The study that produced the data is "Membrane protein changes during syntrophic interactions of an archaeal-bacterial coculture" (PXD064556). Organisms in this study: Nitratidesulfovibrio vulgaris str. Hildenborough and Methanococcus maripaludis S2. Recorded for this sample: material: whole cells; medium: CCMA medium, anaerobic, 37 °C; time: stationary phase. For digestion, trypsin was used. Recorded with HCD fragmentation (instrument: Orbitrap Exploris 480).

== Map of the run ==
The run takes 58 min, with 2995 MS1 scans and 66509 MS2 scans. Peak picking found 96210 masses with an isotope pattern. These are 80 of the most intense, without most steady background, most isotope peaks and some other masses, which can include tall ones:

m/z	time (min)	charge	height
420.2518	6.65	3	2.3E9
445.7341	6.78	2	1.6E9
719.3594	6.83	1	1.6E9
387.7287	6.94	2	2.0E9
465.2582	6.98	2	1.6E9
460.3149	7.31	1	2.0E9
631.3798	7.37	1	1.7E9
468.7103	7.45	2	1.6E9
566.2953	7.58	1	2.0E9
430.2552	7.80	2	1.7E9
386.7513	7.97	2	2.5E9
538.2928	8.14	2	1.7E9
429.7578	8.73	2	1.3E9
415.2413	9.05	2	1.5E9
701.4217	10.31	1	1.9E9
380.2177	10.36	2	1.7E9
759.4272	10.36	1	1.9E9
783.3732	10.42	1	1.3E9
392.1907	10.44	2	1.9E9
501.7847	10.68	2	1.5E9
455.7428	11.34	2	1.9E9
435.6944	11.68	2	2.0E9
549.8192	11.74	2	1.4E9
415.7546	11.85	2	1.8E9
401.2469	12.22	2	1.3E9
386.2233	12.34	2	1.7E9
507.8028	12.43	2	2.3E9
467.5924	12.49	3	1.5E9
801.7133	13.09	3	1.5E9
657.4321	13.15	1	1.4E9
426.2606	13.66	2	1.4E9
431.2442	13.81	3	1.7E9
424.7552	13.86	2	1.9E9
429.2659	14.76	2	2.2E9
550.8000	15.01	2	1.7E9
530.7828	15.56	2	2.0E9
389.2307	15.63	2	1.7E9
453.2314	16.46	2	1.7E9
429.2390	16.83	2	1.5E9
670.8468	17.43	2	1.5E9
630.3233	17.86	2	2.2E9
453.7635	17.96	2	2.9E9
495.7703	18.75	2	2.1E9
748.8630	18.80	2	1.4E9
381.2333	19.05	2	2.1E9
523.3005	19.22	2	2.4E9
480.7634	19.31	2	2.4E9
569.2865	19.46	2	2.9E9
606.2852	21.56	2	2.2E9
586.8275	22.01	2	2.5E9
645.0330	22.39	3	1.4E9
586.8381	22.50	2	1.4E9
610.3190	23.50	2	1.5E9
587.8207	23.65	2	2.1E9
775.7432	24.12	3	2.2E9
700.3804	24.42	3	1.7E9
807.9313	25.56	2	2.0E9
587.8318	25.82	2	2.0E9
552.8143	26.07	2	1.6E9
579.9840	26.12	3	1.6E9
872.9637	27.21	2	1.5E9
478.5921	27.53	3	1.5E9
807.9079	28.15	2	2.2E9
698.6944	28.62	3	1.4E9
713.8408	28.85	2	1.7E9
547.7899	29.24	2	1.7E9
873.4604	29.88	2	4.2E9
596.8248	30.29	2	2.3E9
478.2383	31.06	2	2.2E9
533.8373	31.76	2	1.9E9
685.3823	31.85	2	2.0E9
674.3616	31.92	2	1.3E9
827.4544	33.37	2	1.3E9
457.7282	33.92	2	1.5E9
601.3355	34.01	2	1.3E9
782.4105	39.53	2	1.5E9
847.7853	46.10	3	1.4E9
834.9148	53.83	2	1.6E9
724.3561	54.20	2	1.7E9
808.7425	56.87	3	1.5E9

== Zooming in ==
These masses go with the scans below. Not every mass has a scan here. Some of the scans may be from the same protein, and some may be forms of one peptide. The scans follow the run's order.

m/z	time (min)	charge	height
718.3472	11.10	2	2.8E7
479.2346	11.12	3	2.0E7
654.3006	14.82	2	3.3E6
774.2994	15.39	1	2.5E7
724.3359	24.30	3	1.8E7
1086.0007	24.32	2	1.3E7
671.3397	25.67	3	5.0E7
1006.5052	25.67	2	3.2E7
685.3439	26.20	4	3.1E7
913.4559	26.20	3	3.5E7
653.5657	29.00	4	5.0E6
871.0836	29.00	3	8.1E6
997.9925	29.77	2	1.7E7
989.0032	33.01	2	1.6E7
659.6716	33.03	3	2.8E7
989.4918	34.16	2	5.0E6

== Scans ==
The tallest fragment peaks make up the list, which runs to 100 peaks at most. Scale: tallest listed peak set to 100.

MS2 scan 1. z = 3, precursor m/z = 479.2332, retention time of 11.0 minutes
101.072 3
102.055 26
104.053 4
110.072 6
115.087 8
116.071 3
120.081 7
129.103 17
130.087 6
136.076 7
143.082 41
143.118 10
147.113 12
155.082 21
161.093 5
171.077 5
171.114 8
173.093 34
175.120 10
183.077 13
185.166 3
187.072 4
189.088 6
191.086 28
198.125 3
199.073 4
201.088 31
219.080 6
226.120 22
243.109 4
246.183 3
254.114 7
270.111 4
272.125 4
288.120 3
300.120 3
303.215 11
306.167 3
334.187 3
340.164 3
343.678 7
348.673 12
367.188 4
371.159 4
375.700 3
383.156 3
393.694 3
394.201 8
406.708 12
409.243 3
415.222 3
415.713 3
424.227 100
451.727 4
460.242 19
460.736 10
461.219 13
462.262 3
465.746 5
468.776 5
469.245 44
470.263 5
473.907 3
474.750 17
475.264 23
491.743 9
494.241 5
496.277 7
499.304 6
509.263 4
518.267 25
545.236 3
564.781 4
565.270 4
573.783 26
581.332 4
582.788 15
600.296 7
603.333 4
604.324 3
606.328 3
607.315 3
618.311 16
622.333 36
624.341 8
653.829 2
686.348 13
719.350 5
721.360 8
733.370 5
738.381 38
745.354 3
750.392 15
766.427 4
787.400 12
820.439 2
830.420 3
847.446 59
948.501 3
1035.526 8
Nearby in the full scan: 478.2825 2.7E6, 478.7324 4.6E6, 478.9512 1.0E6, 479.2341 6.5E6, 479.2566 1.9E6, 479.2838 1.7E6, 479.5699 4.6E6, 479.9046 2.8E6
What it could be:
#1 EAAESTPQFGDRK | near certain
Protein: Delta-aminolevulinic acid dehydratase (hemB, Q72DS3, Nitratidesulfovibrio vulgaris)
Ion assignments:
101.072: immonium Q
102.055: a1
115.087: int(AA-28)
120.081: immonium F
129.103: y1-18
130.087: y1-17
143.082: int(AA)
147.113: y1
161.093: int(ST-28)
171.077: int(ST-18)
173.093: a2
183.077: b2-18
189.088: int(ST)
198.125: int(PQ-28)
201.088: b2
226.120: int(PQ)
254.114: b3-18
270.111: int(AES-18)
272.125: b3
288.120: int(AES)
303.215: y2
367.188: y6-17^2
375.700: y6^2
383.156: b4-18
415.222: y7-18^2
415.713: y7-17^2
424.227: y7^2
465.746: y8-18^2
474.750: y8^2
475.264: y4
509.263: y9-18^2
518.267: y9^2
545.236: int(PQFGD)
573.783: y10-18^2
582.788: y10^2
604.324: y5-18
618.311: y11^2
622.333: y5
653.829: y12^2
733.370: y6-17
750.392: y6
830.420: y7-17
847.446: y7
948.501: y8
1035.526: y9

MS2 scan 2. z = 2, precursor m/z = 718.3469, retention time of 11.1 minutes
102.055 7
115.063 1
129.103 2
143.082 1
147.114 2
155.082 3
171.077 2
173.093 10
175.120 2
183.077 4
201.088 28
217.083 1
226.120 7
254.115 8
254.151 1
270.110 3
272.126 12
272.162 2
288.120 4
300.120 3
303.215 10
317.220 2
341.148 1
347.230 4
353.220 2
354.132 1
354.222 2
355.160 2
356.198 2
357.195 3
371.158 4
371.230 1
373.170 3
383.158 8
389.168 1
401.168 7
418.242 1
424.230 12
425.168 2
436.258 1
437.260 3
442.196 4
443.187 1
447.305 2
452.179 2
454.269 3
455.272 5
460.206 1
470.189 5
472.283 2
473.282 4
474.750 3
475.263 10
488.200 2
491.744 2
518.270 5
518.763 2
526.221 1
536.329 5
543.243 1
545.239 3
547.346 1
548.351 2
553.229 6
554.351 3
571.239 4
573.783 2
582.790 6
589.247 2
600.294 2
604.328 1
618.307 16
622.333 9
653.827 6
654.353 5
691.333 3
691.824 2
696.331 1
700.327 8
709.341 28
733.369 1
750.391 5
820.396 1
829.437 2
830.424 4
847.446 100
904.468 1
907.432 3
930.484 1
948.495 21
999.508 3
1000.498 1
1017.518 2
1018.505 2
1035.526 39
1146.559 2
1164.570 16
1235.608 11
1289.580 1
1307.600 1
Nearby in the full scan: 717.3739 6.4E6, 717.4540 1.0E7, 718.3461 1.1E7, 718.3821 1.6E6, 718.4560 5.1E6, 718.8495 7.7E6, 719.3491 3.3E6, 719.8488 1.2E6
The same neutral mass as scan 1, in a different charge state and at about the same time. Recurring here: scan 1's y7^2, y8, y8^2, y9, y9^2, y10^2, y11^2 and y12^2.
What it could be:
#1 EAAESTPQFGDRK | near certain
Protein: Delta-aminolevulinic acid dehydratase (hemB, Q72DS3, Nitratidesulfovibrio vulgaris)
Ion assignments:
102.055: a1
129.103: y1-18
143.082: int(AA)
147.114: y1
173.093: a2
183.077: b2-18
201.088: b2
217.083: int(ES)
226.120: int(PQ)
254.115: b3-18
270.110: int(AES-18)
272.126: b3
288.120: int(AES)
303.215: y2
383.158: b4-18
389.168: int(AEST)
401.168: b4
418.242: y3
424.230: y7^2
460.206: a5
470.189: b5-18
474.750: y8^2
475.263: y4
488.200: b5
518.270: y9^2
545.239: int(PQFGD)
571.239: b6-18
573.783: y10-18^2
582.790: y10^2
589.247: b6
604.328: y5-18
618.307: y11^2
622.333: y5
653.827: y12^2
709.341: parent-18^2
733.369: y6-17
750.391: y6
829.437: y7-18
830.424: y7-17
847.446: y7
930.484: y8-18
948.495: y8
1017.518: y9-18
1018.505: y9-17
1035.526: y9
1146.559: y10-18
1164.570: y10
1235.608: y11
1289.580: b12

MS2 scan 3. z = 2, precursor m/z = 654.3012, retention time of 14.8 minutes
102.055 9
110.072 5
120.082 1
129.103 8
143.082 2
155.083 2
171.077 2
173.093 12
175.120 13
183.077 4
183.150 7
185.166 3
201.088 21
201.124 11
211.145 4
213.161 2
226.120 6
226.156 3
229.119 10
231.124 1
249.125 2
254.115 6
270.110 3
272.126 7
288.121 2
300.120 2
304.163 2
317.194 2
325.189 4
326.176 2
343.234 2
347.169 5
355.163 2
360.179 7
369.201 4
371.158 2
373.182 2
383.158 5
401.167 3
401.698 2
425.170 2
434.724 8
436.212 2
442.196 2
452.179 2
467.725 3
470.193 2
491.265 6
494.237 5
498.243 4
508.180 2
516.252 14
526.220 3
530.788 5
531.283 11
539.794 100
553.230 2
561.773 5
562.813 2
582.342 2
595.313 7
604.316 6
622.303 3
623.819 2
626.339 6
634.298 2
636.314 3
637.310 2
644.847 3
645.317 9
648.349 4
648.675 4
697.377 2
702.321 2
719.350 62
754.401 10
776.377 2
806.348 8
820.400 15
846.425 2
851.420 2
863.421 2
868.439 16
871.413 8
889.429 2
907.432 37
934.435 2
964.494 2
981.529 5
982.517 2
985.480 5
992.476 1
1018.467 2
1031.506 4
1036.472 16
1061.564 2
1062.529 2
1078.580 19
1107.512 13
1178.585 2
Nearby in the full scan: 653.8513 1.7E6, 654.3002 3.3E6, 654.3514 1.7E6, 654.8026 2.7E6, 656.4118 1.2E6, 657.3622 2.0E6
Compared with scan 1, this peptide measures about 128.09 Da lighter. The peaks in common include scan 1's b2 and b3. Moved by the same mass: that scan's y2 to 175.120 (y1 here), y4 to 347.169 (y3 here), y5 to 494.237 (y4 here), y6 to 622.303 (y5 here), y7 to 719.350 (y6 here).
What it could be:
#1 EAAESTPQFGDR | near certain
Protein: Delta-aminolevulinic acid dehydratase (hemB, Q72DS3, Nitratidesulfovibrio vulgaris)
Ion assignments:
102.055: a1
120.082: immonium F
173.093: a2
175.120: y1
183.077: b2-18
201.088: b2
254.115: b3-18
270.110: int(AES-18)
272.126: b3
288.121: int(AES)
347.169: y3
360.179: y6^2
383.158: b4-18
401.167: b4
401.698: y7-18^2
470.193: b5-18
494.237: y4
622.303: y5
702.321: y6-17
719.350: y6
820.400: y7
889.429: y8-18
907.432: y8
1036.472: y9
1107.512: y10

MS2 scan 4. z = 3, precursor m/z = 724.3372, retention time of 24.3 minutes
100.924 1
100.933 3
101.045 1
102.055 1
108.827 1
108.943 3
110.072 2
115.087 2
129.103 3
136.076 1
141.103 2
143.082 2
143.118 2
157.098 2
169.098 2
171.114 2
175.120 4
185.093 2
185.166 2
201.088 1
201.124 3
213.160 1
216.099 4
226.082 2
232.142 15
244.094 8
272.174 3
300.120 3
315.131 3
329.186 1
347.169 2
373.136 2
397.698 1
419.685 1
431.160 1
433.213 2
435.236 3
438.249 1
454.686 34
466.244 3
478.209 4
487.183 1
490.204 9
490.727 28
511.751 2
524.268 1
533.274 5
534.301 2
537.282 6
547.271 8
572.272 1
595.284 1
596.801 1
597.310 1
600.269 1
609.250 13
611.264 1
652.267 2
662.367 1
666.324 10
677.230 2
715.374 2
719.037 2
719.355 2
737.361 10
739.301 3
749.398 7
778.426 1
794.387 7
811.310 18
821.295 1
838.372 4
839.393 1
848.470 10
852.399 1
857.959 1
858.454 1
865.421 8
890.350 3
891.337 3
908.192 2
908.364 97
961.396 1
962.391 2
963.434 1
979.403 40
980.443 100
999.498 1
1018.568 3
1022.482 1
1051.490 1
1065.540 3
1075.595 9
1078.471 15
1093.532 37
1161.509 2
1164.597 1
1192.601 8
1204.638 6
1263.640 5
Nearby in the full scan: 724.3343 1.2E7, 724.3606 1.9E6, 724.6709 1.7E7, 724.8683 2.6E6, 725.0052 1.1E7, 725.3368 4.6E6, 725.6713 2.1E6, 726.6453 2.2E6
What it could be:
#1 AAVSHAEAGADIVAPSDMMDGR | near certain
Protein: Delta-aminolevulinic acid dehydratase (hemB, Q72DS3, Nitratidesulfovibrio vulgaris)
Ion assignments:
102.055: immonium E
110.072: immonium H
115.087: a2
141.103: int(AP-28)
143.082: b2
143.118: int(AV-28)
157.098: int(PS-28)
169.098: int(AP)
171.114: int(AV)
175.120: y1
185.093: int(PS)
185.166: int(IV-28)
201.088: int(AE)
213.160: int(IV)
232.142: y2
244.094: int(GAD)
300.120: int(PSD)
315.131: int(AGAD)
329.186: b4
347.169: y3
397.698: b9^2
431.160: int(PSDM)
433.213: b10^2
438.249: a5
454.686: y8^2
466.244: b5
478.209: y4
490.204: y9^2
490.727: b11^2
537.282: b6
547.271: b12^2
596.801: b13^2
609.250: y5
666.324: b7
677.230: int(PSDMMD)
719.355: b8-18
737.361: b8
794.387: b9
811.310: y7
865.421: b10
890.350: y8-18
891.337: y8-17
908.364: y8
961.396: y9-18
979.403: y9
980.443: b11
1065.540: a12
1078.471: y10
1093.532: b12
1192.601: b13
1263.640: b14

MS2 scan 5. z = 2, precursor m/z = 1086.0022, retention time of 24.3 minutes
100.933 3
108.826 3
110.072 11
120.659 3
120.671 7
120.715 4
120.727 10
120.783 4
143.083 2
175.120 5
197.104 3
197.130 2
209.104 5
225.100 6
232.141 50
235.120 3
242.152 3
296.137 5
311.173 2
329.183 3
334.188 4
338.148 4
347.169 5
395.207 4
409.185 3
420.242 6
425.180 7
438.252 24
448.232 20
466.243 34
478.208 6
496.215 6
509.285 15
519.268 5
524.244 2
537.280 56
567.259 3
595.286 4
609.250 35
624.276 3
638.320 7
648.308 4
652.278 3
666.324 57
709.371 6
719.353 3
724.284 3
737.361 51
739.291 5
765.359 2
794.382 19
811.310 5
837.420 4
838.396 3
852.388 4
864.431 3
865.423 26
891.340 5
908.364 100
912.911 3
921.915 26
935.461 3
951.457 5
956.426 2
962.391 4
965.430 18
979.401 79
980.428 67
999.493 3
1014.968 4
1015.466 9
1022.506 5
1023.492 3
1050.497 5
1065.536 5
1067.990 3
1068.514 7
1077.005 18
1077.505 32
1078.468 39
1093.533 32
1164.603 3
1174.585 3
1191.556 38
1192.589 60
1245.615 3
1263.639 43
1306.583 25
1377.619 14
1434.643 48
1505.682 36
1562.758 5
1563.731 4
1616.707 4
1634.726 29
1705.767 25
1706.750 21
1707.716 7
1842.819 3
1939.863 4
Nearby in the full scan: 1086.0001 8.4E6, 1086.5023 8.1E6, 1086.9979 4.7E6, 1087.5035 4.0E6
Same neutral mass as scan 4, at another charge and at about the same time. Shared peaks include scan 4's y2, y3, y4, y5, y7, y8, y9 and y10.
What it could be:
#1 AAVSHAEAGADIVAPSDMMDGR | near certain
Protein: Delta-aminolevulinic acid dehydratase (hemB, Q72DS3, Nitratidesulfovibrio vulgaris)
Ion assignments:
110.072: immonium H
143.083: b2
175.120: y1
197.104: int(SH-28)
209.104: int(HA)
225.100: int(SH)
232.141: y2
242.152: b3
296.137: int(SHA)
311.173: b4-18
329.183: b4
338.148: int(HAE)
347.169: y3
395.207: int(AVSH)
409.185: int(HAEA)
425.180: int(SHAE)
448.232: b5-18
466.243: b5
478.208: y4
509.285: a6
519.268: b6-18
537.280: b6
609.250: y5
648.308: b7-18
666.324: b7
709.371: a8
719.353: b8-18
724.284: y6
737.361: b8
794.382: b9
811.310: y7
837.420: a10
838.396: b18-18^2
865.423: b10
891.340: y8-17
908.364: y8
921.915: y18^2
956.426: y19-18^2
965.430: y19^2
979.401: y9
1014.968: y20^2
1015.466: y20^2 13C
1065.536: a12
1077.005: parent-18^2
1077.505: parent-18^2 13C
1078.468: y10
1093.533: b12
1174.585: b13-18
1191.556: y11
1263.639: b14
1306.583: y12
1377.619: y13
1434.643: y14
1505.682: y15
1562.758: b17
1616.707: y16-18
1634.726: y16
1705.767: y17
1842.819: y18
1939.863: b20

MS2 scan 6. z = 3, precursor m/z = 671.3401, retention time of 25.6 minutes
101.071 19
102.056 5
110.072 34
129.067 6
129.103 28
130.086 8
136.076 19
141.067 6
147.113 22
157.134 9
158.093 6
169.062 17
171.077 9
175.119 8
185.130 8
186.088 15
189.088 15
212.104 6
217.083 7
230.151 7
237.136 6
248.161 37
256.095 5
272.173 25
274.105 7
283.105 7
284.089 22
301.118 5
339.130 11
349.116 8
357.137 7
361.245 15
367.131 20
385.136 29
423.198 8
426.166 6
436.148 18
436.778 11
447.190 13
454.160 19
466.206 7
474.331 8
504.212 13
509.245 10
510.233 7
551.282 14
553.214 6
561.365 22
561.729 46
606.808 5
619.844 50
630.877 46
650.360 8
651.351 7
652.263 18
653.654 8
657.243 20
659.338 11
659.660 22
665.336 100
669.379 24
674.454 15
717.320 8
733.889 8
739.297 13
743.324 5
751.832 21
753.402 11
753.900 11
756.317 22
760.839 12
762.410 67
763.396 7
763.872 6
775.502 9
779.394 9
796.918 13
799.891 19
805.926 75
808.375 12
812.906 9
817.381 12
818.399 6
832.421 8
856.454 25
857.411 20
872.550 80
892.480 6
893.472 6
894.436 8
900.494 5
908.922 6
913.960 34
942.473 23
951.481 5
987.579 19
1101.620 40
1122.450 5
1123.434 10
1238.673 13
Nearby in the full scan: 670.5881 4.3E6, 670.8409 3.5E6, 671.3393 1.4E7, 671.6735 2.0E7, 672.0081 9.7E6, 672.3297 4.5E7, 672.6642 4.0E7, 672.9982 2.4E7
What it could be:
#1 QGDTSGEVHNDPTLSLLTK | near certain
Protein: Delta-aminolevulinic acid dehydratase (hemB, Q72DS3, Nitratidesulfovibrio vulgaris)
Ion assignments:
101.071: a1
102.056: immonium E
110.072: immonium H
129.103: y1-18
130.086: y1-17
147.113: y1
158.093: a2
169.062: b2-17
171.077: int(TS-18)
186.088: b2
189.088: int(TS)
217.083: int(DT)
230.151: y2-18
237.136: int(VH)
248.161: y2
256.095: int(GDT-18)
274.105: int(GDT)
283.105: b3-18
284.089: b3-17
301.118: b3
361.245: y3
385.136: b4-17
423.198: int(GEVH)
436.778: y8^2
447.190: b9-18^2
466.206: int(VHND)
474.331: y4
504.212: b10-18^2
561.365: y5
561.729: b11-18^2
619.844: y11^2
657.243: b7-18
665.336: parent-18^3
669.379: y12^2
674.454: y6
717.320: b14-18^2
753.402: y14-18^2
753.900: y14-17^2
756.317: b8-18
760.839: b15-18^2
762.410: y14^2
775.502: y7
796.918: y15-18^2
805.926: y15^2
817.381: b16-18^2
856.454: y16^2
872.550: y8
913.960: y17^2
942.473: y18^2
987.579: y9
1101.620: y10
1122.450: b11-18
1123.434: b11-17
1238.673: y11

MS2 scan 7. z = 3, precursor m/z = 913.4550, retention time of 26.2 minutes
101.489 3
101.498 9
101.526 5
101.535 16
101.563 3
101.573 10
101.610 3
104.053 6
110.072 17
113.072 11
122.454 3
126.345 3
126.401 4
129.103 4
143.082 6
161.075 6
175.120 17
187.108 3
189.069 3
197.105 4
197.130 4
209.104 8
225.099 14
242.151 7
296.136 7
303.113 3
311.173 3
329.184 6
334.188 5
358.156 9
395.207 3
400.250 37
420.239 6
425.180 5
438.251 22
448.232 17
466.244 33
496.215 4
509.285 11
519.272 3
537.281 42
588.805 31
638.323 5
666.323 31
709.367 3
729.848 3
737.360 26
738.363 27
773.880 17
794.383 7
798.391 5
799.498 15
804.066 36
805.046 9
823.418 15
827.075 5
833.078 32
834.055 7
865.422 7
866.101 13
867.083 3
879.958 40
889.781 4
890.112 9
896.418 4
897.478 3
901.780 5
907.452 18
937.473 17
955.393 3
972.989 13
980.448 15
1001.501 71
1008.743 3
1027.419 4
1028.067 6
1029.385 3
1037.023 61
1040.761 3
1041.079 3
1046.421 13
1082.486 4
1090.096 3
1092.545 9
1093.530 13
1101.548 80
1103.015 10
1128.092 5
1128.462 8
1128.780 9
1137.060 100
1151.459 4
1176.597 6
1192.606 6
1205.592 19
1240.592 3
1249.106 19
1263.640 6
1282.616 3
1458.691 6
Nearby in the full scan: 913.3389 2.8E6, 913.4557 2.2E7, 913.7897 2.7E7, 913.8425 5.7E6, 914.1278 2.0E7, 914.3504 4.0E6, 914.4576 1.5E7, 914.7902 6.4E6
Relative to scan 5, the neutral mass is about 567.35 Da heavier. Shared peaks include scan 5's b6, b7, b8, b9, b10, b12, b14 and y1. Shifted by that mass, divided by the ion's charge: scan 5's y2 to 799.498 (y7 here), y5 to 1176.597 (y10 here), y18^2 to 1205.592 (y23^2 here), y19^2 to 1249.106 (y24^2 here).
What it could be:
#1 AAVSHAEAGADIVAPSDMMDGRVQAIR | near certain
Protein: Delta-aminolevulinic acid dehydratase (hemB, Q72DS3, Nitratidesulfovibrio vulgaris)
Ion assignments:
104.053: immonium M
110.072: immonium H
143.082: b2
175.120: y1
187.108: int(VS)
197.105: int(SH-28)
209.104: int(HA)
225.099: int(SH)
242.151: b3
296.136: int(SHA)
311.173: b4-18
329.184: b4
395.207: int(AVSH)
400.250: y7^2
425.180: int(SHAE)
438.251: a5
448.232: b5-18
466.244: b5
509.285: a6
519.272: b6-18
537.281: b6
588.805: y10^2
666.323: b7
709.367: a8
729.848: y13-17^2
737.360: b8
738.363: y13^2
773.880: y14^2
794.383: b9
799.498: y7
823.418: y15^2
833.078: y24^3
865.422: b10
866.101: y25^3
879.958: y16^2
889.781: y26^3
890.112: y26^3 13C
907.452: parent-18^3
937.473: y17^2
972.989: y18^2
980.448: b11
1001.501: y19^2
1037.023: y20^2
1092.545: y21-18^2
1093.530: b12
1101.548: y21^2
1137.060: y22^2
1176.597: y10
1192.606: b13
1205.592: y23^2
1240.592: y24-17^2
1249.106: y24^2
1263.640: b14
1282.616: b26^2
1458.691: y13-17

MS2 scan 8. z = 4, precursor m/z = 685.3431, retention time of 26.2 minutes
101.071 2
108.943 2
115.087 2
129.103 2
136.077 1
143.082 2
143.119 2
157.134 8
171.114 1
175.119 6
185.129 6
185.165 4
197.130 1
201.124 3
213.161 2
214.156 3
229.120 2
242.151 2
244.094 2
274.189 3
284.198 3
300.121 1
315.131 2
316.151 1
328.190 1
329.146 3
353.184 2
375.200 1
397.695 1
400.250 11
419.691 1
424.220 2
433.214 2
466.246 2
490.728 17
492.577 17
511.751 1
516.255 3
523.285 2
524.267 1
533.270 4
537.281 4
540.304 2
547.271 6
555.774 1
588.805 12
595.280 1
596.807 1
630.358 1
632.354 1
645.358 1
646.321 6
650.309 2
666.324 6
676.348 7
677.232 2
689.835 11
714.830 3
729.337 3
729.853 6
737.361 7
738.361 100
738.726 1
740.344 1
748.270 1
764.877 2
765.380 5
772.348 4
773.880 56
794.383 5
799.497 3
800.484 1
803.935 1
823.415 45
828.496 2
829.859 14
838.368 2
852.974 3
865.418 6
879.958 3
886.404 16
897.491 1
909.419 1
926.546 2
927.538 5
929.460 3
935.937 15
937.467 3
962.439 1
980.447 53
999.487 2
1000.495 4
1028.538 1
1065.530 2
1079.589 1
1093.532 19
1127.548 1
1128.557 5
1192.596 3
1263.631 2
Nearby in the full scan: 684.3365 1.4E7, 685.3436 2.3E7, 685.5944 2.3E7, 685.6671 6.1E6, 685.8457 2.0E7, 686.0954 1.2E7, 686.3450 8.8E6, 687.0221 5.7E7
Same neutral mass as scan 7, at another charge and at about the same time. Recurring here: that scan's y7, y7^2, y10^2, y13^2, y14^2, y15^2, y16^2 and y17^2.
What it could be:
#1 AAVSHAEAGADIVAPSDMMDGRVQAIR | near certain
Protein: Delta-aminolevulinic acid dehydratase (hemB, Q72DS3, Nitratidesulfovibrio vulgaris)
Ion assignments:
101.071: immonium Q
115.087: a2
143.082: b2
143.119: int(AV-28)
157.134: int(AI-28)
171.114: int(AV)
175.119: y1
185.129: int(AI)
185.165: int(IV-28)
201.124: int(DI-28)
213.161: int(IV)
214.156: a3
229.120: int(DI)
242.151: b3
244.094: int(GAD)
284.198: int(IVA)
300.121: int(PSD)
315.131: int(AGAD)
328.190: int(DIV)
329.146: int(AEAG)
397.695: b9^2
400.250: y7^2
433.214: b10^2
466.246: b5
490.728: b11^2
492.577: y13^3
516.255: y14^3
523.285: y9^2
537.281: b6
547.271: b12^2
588.805: y10^2
596.807: b13^2
646.321: y11^2
666.324: b7
677.232: int(PSDMMD)
689.835: y12^2
729.853: y13-17^2
737.361: b8
738.361: y13^2
764.877: y14-18^2
773.880: y14^2
794.383: b9
799.497: y7
823.415: y15^2
865.418: b10
879.958: y16^2
897.491: y8-17
937.467: y17^2
962.439: b11-18
980.447: b11
1028.538: y9-17
1065.530: a12
1093.532: b12
1192.596: b13
1263.631: b14

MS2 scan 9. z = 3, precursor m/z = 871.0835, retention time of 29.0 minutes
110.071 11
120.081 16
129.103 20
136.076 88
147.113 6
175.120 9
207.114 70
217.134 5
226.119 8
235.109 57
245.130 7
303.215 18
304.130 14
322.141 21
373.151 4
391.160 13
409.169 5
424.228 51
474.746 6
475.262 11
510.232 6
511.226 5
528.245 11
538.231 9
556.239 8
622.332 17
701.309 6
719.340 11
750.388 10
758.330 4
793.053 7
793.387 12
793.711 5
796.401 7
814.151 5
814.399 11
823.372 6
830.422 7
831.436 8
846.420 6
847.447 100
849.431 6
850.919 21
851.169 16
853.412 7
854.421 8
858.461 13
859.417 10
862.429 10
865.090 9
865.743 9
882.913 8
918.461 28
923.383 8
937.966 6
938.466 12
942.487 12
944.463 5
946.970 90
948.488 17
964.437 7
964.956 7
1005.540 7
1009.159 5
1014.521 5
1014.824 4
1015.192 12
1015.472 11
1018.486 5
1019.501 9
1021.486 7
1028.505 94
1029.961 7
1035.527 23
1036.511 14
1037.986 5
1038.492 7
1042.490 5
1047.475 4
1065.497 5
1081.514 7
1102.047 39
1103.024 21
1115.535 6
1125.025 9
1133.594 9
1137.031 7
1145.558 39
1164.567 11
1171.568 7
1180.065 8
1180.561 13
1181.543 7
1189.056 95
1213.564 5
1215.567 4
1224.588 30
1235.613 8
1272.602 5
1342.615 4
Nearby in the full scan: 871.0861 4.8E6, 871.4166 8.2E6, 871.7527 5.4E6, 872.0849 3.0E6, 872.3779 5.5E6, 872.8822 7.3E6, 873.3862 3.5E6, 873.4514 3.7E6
Compared with scan 2, the neutral mass is about 1175.55 Da heavier. Shared peaks include scan 2's y6, y7, y7^2, y8, y8^2, y9, y10 and y11.
What it could be:
#1 YASSFYGPFREAAESTPQFGDRK | near certain
Protein: Delta-aminolevulinic acid dehydratase (hemB, Q72DS3, Nitratidesulfovibrio vulgaris)
Ion assignments:
120.081: immonium F
129.103: y1-18
136.076: immonium Y
147.113: y1
207.114: a2
217.134: int(PF-28)
226.119: int(PQ)
235.109: b2
245.130: int(PF)
303.215: y2
304.130: b3-18
322.141: b3
391.160: b4-18
409.169: b4
424.228: y7^2
474.746: y8^2
475.262: y4
528.245: a5
538.231: b5-18
556.239: b5
622.332: y5
750.388: y6
793.053: y21^3
793.387: y21^3 13C
796.401: y14^2
823.372: b15-18^2
830.422: y7-17
847.447: y7
865.090: parent-18^3
882.913: b16^2
918.461: y16^2
937.966: y17-18^2
938.466: y17-17^2
946.970: y17^2
948.488: y8
1018.486: y9-17
1019.501: y18-18^2
1028.505: y18^2
1035.527: y9
1102.047: y19^2
1137.031: y20-17^2
1145.558: y20^2
1164.567: y10
1180.065: y21-18^2
1180.561: y21-17^2
1189.056: y21^2
1215.567: y22-18^2
1224.588: y22^2
1235.613: y11

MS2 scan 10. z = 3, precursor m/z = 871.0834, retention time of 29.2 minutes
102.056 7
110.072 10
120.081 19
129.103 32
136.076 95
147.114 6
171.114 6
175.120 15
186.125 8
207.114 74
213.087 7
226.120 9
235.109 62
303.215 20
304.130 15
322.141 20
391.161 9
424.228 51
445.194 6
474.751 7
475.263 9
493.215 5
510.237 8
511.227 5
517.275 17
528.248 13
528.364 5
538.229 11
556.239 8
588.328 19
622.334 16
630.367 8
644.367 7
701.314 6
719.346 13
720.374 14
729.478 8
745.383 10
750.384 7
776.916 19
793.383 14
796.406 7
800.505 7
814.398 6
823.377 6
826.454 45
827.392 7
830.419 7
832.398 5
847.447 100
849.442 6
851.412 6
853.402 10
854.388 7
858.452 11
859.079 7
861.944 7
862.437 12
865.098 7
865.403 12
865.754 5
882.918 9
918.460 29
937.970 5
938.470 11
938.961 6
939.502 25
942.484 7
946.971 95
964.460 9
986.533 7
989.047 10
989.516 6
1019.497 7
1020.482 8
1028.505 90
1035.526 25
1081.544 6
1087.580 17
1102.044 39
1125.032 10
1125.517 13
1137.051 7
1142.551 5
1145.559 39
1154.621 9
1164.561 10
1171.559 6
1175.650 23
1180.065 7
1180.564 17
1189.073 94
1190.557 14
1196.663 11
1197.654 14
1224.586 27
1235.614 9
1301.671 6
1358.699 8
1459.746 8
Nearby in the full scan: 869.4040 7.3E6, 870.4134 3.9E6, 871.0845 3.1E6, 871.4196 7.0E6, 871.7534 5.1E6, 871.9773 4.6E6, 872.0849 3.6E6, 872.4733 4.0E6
The same precursor as scan 9 and at about the same time. The peaks in common include scan 9's y14^2, y16^2, y17^2, y18^2, y19^2, y20^2, y21^2 and y22^2.
What it could be:
#1 YASSFYGPFREAAESTPQFGDRK | near certain
Protein: Delta-aminolevulinic acid dehydratase (hemB, Q72DS3, Nitratidesulfovibrio vulgaris)
Ion assignments:
102.056: immonium E
120.081: immonium F
129.103: y1-18
136.076: immonium Y
147.114: y1
207.114: a2
226.120: int(PQ)
235.109: b2
303.215: y2
304.130: b3-18
322.141: b3
391.161: b4-18
424.228: y7^2
474.751: y8^2
475.263: y4
528.248: a5
538.229: b5-18
556.239: b5
622.334: y5
750.384: y6
796.406: y14^2
823.377: b15-18^2
830.419: y7-17
847.447: y7
865.403: parent-17^3
918.460: y16^2
937.970: y17-18^2
938.470: y17-17^2
946.971: y17^2
1019.497: y18-18^2
1028.505: y18^2
1035.526: y9
1102.044: y19^2
1137.051: y20-17^2
1145.559: y20^2
1164.561: y10
1180.065: y21-18^2
1180.564: y21-17^2
1189.073: y21^2
1224.586: y22^2
1235.614: y11
Probably mixed in: AVITGDVTQIDLPTSGR, 2+, precursor 871.97. Ions: b2 171.114, y1 175.120, y5 517.275, y7 745.383, y9 986.533, y10 1087.580, y12 1301.671, y13 1358.699, y14 1459.746

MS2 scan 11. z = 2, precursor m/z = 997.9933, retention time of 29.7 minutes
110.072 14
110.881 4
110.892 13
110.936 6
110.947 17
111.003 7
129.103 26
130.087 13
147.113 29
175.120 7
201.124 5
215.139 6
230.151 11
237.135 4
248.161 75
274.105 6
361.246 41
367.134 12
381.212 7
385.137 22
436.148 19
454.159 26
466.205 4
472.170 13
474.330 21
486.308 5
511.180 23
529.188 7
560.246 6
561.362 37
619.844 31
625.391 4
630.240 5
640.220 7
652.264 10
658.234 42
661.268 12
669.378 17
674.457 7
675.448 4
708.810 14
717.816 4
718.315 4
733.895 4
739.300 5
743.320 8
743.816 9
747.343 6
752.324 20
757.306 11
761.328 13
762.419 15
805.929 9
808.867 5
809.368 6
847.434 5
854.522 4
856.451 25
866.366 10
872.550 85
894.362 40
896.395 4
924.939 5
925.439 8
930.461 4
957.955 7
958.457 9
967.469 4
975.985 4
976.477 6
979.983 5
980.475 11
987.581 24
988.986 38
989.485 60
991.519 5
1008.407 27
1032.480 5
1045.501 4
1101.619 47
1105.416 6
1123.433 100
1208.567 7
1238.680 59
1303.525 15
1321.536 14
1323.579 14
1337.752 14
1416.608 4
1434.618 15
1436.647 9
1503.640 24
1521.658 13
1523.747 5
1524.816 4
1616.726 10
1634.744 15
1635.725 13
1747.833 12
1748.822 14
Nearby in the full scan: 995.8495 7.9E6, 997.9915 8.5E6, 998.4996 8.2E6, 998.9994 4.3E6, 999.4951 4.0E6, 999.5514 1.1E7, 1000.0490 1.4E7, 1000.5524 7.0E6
Compared with scan 6, this peptide measures about 17.03 Da lighter. Recurring here: that scan's y9, y10, y11, y11^2, y12^2, y14^2, y15^2 and y16^2.
What it could be:
#1 [Gln->pyro-Glu]-QGDTSGEVHNDPTLSLLTK | near certain
Protein: Delta-aminolevulinic acid dehydratase (hemB, Q72DS3, Nitratidesulfovibrio vulgaris)
Ion assignments:
110.072: immonium H
129.103: y1-18
130.087: y1-17
147.113: y1
201.124: int(LS)
215.139: int(TL)
230.151: y2-18
237.135: int(VH)
248.161: y2
274.105: int(GDT)
361.246: y3
385.137: b4
454.159: b5-18
466.205: int(VHND)
472.170: b5
474.330: y4
511.180: b6-18
529.188: b6
561.362: y5
619.844: y11^2
625.391: int(PTLSLL)
630.240: a7
640.220: b7-18
652.264: b13-18^2
658.234: b7
661.268: b13^2
669.378: y12^2
674.457: y6
708.810: b14-18^2
717.816: b14^2
718.315: b14^2 13C
733.895: y13^2
739.300: b8-18
752.324: b15-18^2
757.306: b8
761.328: b15^2
762.419: y14^2
805.929: y15^2
808.867: b16-18^2
809.368: b16-17^2
856.451: y16^2
866.366: a9
872.550: y8
894.362: b9
924.939: b18^2
925.439: b18^2 13C
987.581: y9
988.986: parent-18^2
989.485: parent-17^2
1008.407: b10
1101.619: y10
1105.416: b11-18
1123.433: b11
1238.680: y11
1303.525: b13-18
1321.536: b13
1337.752: y12
1416.608: b14-18
1434.618: b14
1503.640: b15-18
1521.658: b15
1616.726: b16-18
1634.744: b16
1747.833: b17
1748.822: b17 13C

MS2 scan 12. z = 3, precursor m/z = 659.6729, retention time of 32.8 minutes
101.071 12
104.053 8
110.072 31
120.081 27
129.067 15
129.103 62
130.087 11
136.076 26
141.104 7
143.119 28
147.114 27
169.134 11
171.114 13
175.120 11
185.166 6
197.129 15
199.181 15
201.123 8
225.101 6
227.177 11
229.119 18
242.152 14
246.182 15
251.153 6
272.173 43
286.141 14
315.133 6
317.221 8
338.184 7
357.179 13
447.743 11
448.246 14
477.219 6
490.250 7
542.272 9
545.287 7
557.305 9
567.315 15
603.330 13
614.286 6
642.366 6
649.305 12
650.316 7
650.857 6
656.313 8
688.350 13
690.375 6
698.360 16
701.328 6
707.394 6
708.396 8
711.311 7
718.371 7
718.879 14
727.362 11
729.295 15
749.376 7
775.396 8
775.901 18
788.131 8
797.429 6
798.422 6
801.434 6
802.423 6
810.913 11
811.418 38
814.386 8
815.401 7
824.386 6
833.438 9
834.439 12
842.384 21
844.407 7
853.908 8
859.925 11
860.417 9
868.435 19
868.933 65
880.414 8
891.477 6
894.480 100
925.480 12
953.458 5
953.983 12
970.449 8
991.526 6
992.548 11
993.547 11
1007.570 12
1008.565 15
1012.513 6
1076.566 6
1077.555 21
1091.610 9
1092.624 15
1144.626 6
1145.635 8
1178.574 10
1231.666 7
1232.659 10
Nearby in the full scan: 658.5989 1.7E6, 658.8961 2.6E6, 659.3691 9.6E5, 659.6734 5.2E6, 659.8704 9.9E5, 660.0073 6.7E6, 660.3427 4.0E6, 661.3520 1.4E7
What it could be:
#1 AGLDANGFSHIPVMSYAVK | near certain
Protein: Delta-aminolevulinic acid dehydratase (hemB, Q72DS3, Nitratidesulfovibrio vulgaris)
Ion assignments:
101.071: a2
104.053: immonium M
110.072: immonium H
120.081: immonium F
129.067: b2
129.103: y1-18
130.087: y1-17
136.076: immonium Y
147.114: y1
242.152: b3
246.182: y2
286.141: int(GLD)
317.221: y3
338.184: int(SHI)
357.179: b4
447.743: y8^2
477.219: b10-17^2
542.272: b11^2
567.315: y5
649.305: int(PVMSYA)
698.360: y6
718.371: y13^2
749.376: b15^2
775.396: y14^2
797.429: y7
810.913: y15^2
859.925: y16-17^2
868.435: y16^2
894.480: y8
970.449: b10
1007.570: y9
1008.565: y9 13C
1144.626: y10
1145.635: y10 13C
1231.666: y11
1232.659: y11 13C

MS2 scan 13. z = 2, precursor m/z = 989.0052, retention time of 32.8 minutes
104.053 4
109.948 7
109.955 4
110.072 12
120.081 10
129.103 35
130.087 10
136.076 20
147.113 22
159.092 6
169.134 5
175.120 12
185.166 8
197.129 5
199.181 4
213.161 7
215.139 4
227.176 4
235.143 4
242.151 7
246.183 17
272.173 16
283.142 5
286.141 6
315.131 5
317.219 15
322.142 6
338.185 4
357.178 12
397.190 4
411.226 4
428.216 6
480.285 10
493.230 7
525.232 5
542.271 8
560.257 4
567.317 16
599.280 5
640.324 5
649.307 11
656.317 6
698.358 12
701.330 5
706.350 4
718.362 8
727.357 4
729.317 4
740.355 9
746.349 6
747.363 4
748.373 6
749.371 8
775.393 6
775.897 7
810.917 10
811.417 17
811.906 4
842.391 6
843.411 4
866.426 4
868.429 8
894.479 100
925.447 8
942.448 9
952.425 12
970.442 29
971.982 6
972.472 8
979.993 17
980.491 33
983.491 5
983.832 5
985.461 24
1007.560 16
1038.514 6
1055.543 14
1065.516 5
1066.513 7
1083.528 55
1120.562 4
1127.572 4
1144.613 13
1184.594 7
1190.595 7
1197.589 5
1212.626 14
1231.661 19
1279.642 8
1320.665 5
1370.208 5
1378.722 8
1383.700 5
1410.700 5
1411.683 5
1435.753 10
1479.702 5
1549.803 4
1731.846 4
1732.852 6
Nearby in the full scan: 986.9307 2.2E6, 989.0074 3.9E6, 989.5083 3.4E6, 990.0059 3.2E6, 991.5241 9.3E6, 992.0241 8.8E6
The same neutral mass as scan 12, in a different charge state and at about the same time. Recurring here: scan 12's y6, y8, y9, y10, y11, y14^2, y15^2 and y16^2.
What it could be:
#1 AGLDANGFSHIPVMSYAVK | near certain
Protein: Delta-aminolevulinic acid dehydratase (hemB, Q72DS3, Nitratidesulfovibrio vulgaris)
Ion assignments:
104.053: immonium M
110.072: immonium H
120.081: immonium F
129.103: y1-18
130.087: y1-17
136.076: immonium Y
147.113: y1
169.134: int(PV-28)
197.129: int(PV)
242.151: b3
246.183: y2
286.141: int(GLD)
317.219: y3
322.142: int(SYA)
338.185: int(SHI)
357.178: b4
428.216: b5
480.285: y4
525.232: b6-17
542.271: b11^2
567.317: y5
599.280: b7
640.324: b13^2
649.307: int(PVMSYA)
698.358: y6
729.317: b8-17
740.355: b15-18^2
746.349: b8
749.371: b15^2
775.393: y14^2
775.897: y14^2 13C
810.917: y15^2
811.417: y15^2 13C
866.426: b17^2
868.429: y16^2
894.479: y8
942.448: a10
952.425: b10-18
970.442: b10
979.993: parent-18^2
980.491: parent-17^2
1007.560: y9
1065.516: b11-18
1066.513: b11-17
1083.528: b11
1144.613: y10
1231.661: y11
1279.642: b13
1378.722: y12
1410.700: b14
1435.753: y13
1479.702: b15-18
1549.803: y14
1731.846: b17
1732.852: b17 13C

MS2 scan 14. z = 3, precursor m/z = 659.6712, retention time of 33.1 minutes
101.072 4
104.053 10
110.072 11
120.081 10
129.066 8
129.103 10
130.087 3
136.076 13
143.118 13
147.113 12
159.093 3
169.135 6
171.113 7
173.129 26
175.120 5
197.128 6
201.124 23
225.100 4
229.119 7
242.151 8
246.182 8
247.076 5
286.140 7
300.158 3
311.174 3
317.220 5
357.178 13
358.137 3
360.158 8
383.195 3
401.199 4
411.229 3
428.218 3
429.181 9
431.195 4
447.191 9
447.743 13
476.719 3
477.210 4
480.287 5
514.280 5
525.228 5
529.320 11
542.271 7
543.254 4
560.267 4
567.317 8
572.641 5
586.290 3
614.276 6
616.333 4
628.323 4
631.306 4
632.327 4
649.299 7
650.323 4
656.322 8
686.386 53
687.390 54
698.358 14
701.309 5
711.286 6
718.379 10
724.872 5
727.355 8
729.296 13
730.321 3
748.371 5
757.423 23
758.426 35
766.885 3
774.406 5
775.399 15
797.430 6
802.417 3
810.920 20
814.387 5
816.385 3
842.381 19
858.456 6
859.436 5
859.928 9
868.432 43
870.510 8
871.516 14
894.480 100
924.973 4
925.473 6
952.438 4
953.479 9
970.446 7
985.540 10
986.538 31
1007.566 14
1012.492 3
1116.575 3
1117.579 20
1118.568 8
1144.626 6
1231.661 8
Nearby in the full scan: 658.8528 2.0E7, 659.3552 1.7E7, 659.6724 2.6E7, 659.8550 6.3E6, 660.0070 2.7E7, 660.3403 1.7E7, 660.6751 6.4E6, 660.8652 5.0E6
Same neutral mass as scan 13, at another charge and at about the same time. Shared peaks include that scan's y6, y8, y9, y10, y11, y14^2, y15^2 and y16^2.
What it could be:
#1 AGLDANGFSHIPVMSYAVK | near certain
Protein: Delta-aminolevulinic acid dehydratase (hemB, Q72DS3, Nitratidesulfovibrio vulgaris)
Ion assignments:
101.072: a2
104.053: immonium M
110.072: immonium H
120.081: immonium F
129.066: b2
129.103: y1-18
130.087: y1-17
136.076: immonium Y
143.118: int(GL-28)
147.113: y1
169.135: int(PV-28)
171.113: int(GL)
197.128: int(PV)
225.100: int(SH)
229.119: int(LD)
242.151: b3
246.182: y2
286.140: int(GLD)
300.158: int(LDA)
317.220: y3
357.178: b4
358.137: int(DANG)
428.218: b5
447.743: y8^2
476.719: b10-18^2
477.210: b10-17^2
480.287: y4
525.228: b6-17
542.271: b11^2
567.317: y5
616.333: y11^2
698.358: y6
718.379: y13^2
766.885: y14-17^2
775.399: y14^2
797.430: y7
810.920: y15^2
859.436: y16-18^2
859.928: y16-17^2
868.432: y16^2
894.480: y8
924.973: y17^2
925.473: y17^2 13C
952.438: b10-18
953.479: y18^2
970.446: b10
1007.566: y9
1144.626: y10
1231.661: y11
Probably mixed in: SLMDLAPETALR, 2+, precursor 658.85. Ions: y1 175.120, b2 201.124, b4 447.191, y6 686.386, y7 757.423, y8 870.510, y9 985.540, y10 1116.575

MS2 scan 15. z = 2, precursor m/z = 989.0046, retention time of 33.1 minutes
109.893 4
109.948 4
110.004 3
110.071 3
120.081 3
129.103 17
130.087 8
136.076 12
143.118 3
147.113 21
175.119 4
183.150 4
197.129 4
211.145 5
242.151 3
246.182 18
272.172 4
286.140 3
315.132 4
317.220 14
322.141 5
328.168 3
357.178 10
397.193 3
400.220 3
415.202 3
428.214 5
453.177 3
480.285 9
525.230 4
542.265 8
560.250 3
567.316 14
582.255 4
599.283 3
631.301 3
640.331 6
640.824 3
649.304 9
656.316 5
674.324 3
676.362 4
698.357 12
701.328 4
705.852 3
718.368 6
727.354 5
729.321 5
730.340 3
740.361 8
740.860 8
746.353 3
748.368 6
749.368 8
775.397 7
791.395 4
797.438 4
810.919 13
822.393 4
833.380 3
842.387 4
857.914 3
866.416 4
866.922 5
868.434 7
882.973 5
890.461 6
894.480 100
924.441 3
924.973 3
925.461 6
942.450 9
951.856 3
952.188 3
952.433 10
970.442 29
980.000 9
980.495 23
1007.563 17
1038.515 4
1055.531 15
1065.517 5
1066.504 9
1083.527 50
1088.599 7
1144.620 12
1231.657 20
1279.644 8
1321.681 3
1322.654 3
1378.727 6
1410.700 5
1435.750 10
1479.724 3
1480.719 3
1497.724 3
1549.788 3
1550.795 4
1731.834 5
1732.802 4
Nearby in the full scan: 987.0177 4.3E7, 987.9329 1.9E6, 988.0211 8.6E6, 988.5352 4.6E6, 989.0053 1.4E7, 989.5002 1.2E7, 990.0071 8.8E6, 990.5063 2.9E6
Same precursor as scan 13 and at about the same time. The peaks in common include scan 13's y10, y11, y12, y13, y14, y14^2, y15^2 and y16^2.
What it could be:
#1 AGLDANGFSHIPVMSYAVK | near certain
Protein: Delta-aminolevulinic acid dehydratase (hemB, Q72DS3, Nitratidesulfovibrio vulgaris)
Ion assignments:
110.071: immonium H
120.081: immonium F
129.103: y1-18
130.087: y1-17
136.076: immonium Y
147.113: y1
183.150: int(IP-28)
197.129: int(PV)
211.145: int(IP)
242.151: b3
246.182: y2
286.140: int(GLD)
317.220: y3
322.141: int(SYA)
328.168: int(PVM)
357.178: b4
400.220: a5
415.202: int(PVMS)
428.214: b5
480.285: y4
525.230: b6-17
542.265: b6
567.316: y5
582.255: b7-17
599.283: b7
640.331: b13^2
649.304: int(PVMSYA)
698.357: y6
705.852: b14^2
718.368: y13^2
729.321: b8-17
740.361: b15-18^2
740.860: b15-17^2
746.353: b8
749.368: b15^2
775.397: y14^2
810.919: y15^2
822.393: b16-17^2
833.380: b9
866.416: b17^2
866.922: b17^2 13C
868.434: y16^2
894.480: y8
924.973: y17^2
942.450: a10
952.433: b10-18
970.442: b10
980.000: parent-18^2
980.495: parent-17^2
1007.563: y9
1055.531: a11
1065.517: b11-18
1066.504: b11-17
1083.527: b11
1144.620: y10
1231.657: y11
1279.644: b13
1378.727: y12
1410.700: b14
1435.750: y13
1479.724: b15-18
1480.719: b15-18 13C
1497.724: b15
1549.788: y14
1550.795: y14 13C
1731.834: b17

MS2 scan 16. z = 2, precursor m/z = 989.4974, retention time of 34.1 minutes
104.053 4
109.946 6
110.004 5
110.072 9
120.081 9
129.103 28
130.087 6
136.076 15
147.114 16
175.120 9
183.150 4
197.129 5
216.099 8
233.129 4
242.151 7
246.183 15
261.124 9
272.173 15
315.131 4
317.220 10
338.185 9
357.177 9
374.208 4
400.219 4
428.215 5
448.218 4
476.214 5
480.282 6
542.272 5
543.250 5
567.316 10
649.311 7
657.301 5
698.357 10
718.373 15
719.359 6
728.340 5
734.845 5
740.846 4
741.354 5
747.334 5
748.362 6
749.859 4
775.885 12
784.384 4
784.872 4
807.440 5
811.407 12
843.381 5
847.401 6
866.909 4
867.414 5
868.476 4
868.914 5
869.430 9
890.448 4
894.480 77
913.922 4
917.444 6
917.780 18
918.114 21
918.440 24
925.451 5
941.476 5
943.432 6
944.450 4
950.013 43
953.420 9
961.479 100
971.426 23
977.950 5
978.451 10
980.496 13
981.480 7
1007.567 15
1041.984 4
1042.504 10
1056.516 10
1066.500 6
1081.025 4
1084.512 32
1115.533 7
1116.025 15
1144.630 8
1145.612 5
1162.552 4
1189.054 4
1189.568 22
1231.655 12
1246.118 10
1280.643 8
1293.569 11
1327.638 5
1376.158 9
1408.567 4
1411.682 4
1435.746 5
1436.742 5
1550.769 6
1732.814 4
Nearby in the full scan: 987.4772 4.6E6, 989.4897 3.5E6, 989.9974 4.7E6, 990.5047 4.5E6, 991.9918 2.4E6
Relative to scan 12, the neutral mass is about 0.98 Da heavier. Shared peaks include scan 12's y3, y5, y6, y8, y9, y10, y11 and y13^2. Moved by the same mass, divided by the ion's charge: scan 12's b10 to 971.426, b15^2 to 749.859, y14^2 to 775.885, y15^2 to 811.407, y16^2 to 868.914.
What it could be:
#1 AGLDAN[Deamidated]GFSHIPVMSYAVK | near certain
Protein: Delta-aminolevulinic acid dehydratase (hemB, Q72DS3, Nitratidesulfovibrio vulgaris)
Ion assignments:
104.053: immonium M
110.072: immonium H
120.081: immonium F
129.103: y1-18
130.087: y1-17
136.076: immonium Y
147.114: y1
197.129: int(PV)
242.151: b3
246.183: y2
317.220: y3
338.185: int(SHI)
357.177: b4
400.219: a5
428.215: b5
480.282: y4
543.250: b6
567.316: y5
698.357: y6
718.373: y13^2
740.846: b15-18^2
741.354: b15-17^2
747.334: b8
749.859: b15^2
775.885: y14^2
811.407: y15^2
866.909: b17^2
867.414: b17^2 13C
868.914: y16^2
894.480: y8
925.451: y17^2
943.432: a10
953.420: b10-18
971.426: b10
980.496: parent-18^2
1007.567: y9
1056.516: a11
1066.500: b11-18
1084.512: b11
1144.630: y10
1231.655: y11
1280.643: b13
1411.682: b14
1435.746: y13
1436.742: y13 13C
1550.769: y14
1732.814: b17

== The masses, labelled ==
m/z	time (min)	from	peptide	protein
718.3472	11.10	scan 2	EAAESTPQFGDRK	hemB
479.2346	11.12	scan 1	EAAESTPQFGDRK	hemB
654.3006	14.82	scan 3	EAAESTPQFGDR	hemB
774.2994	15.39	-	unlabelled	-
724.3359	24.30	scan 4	AAVSHAEAGADIVAPSDMMDGR	hemB
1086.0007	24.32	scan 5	AAVSHAEAGADIVAPSDMMDGR	hemB
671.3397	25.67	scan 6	QGDTSGEVHNDPTLSLLTK	hemB
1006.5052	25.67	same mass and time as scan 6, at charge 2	QGDTSGEVHNDPTLSLLTK	hemB
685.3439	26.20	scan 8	AAVSHAEAGADIVAPSDMMDGRVQAIR	hemB
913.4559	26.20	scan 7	AAVSHAEAGADIVAPSDMMDGRVQAIR	hemB
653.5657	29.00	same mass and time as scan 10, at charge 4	YASSFYGPFREAAESTPQFGDRK	hemB
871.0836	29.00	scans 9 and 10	YASSFYGPFREAAESTPQFGDRK	hemB
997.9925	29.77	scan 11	[Gln->pyro-Glu]-QGDTSGEVHNDPTLSLLTK	hemB
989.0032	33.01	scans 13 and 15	AGLDANGFSHIPVMSYAVK	hemB
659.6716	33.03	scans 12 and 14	AGLDANGFSHIPVMSYAVK	hemB
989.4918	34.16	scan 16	AGLDAN[Deamidated]GFSHIPVMSYAVK	hemB

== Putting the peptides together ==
- Scans 1, 2, 3, 4, 5, 6, 7, 8, 9, 10, 11, 12, 13, 14, 15 and 16: 7 peptides of Delta-aminolevulinic acid dehydratase (hemB, Q72DS3, Nitratidesulfovibrio vulgaris). These scans cover residues 136-223 of its 330 residues.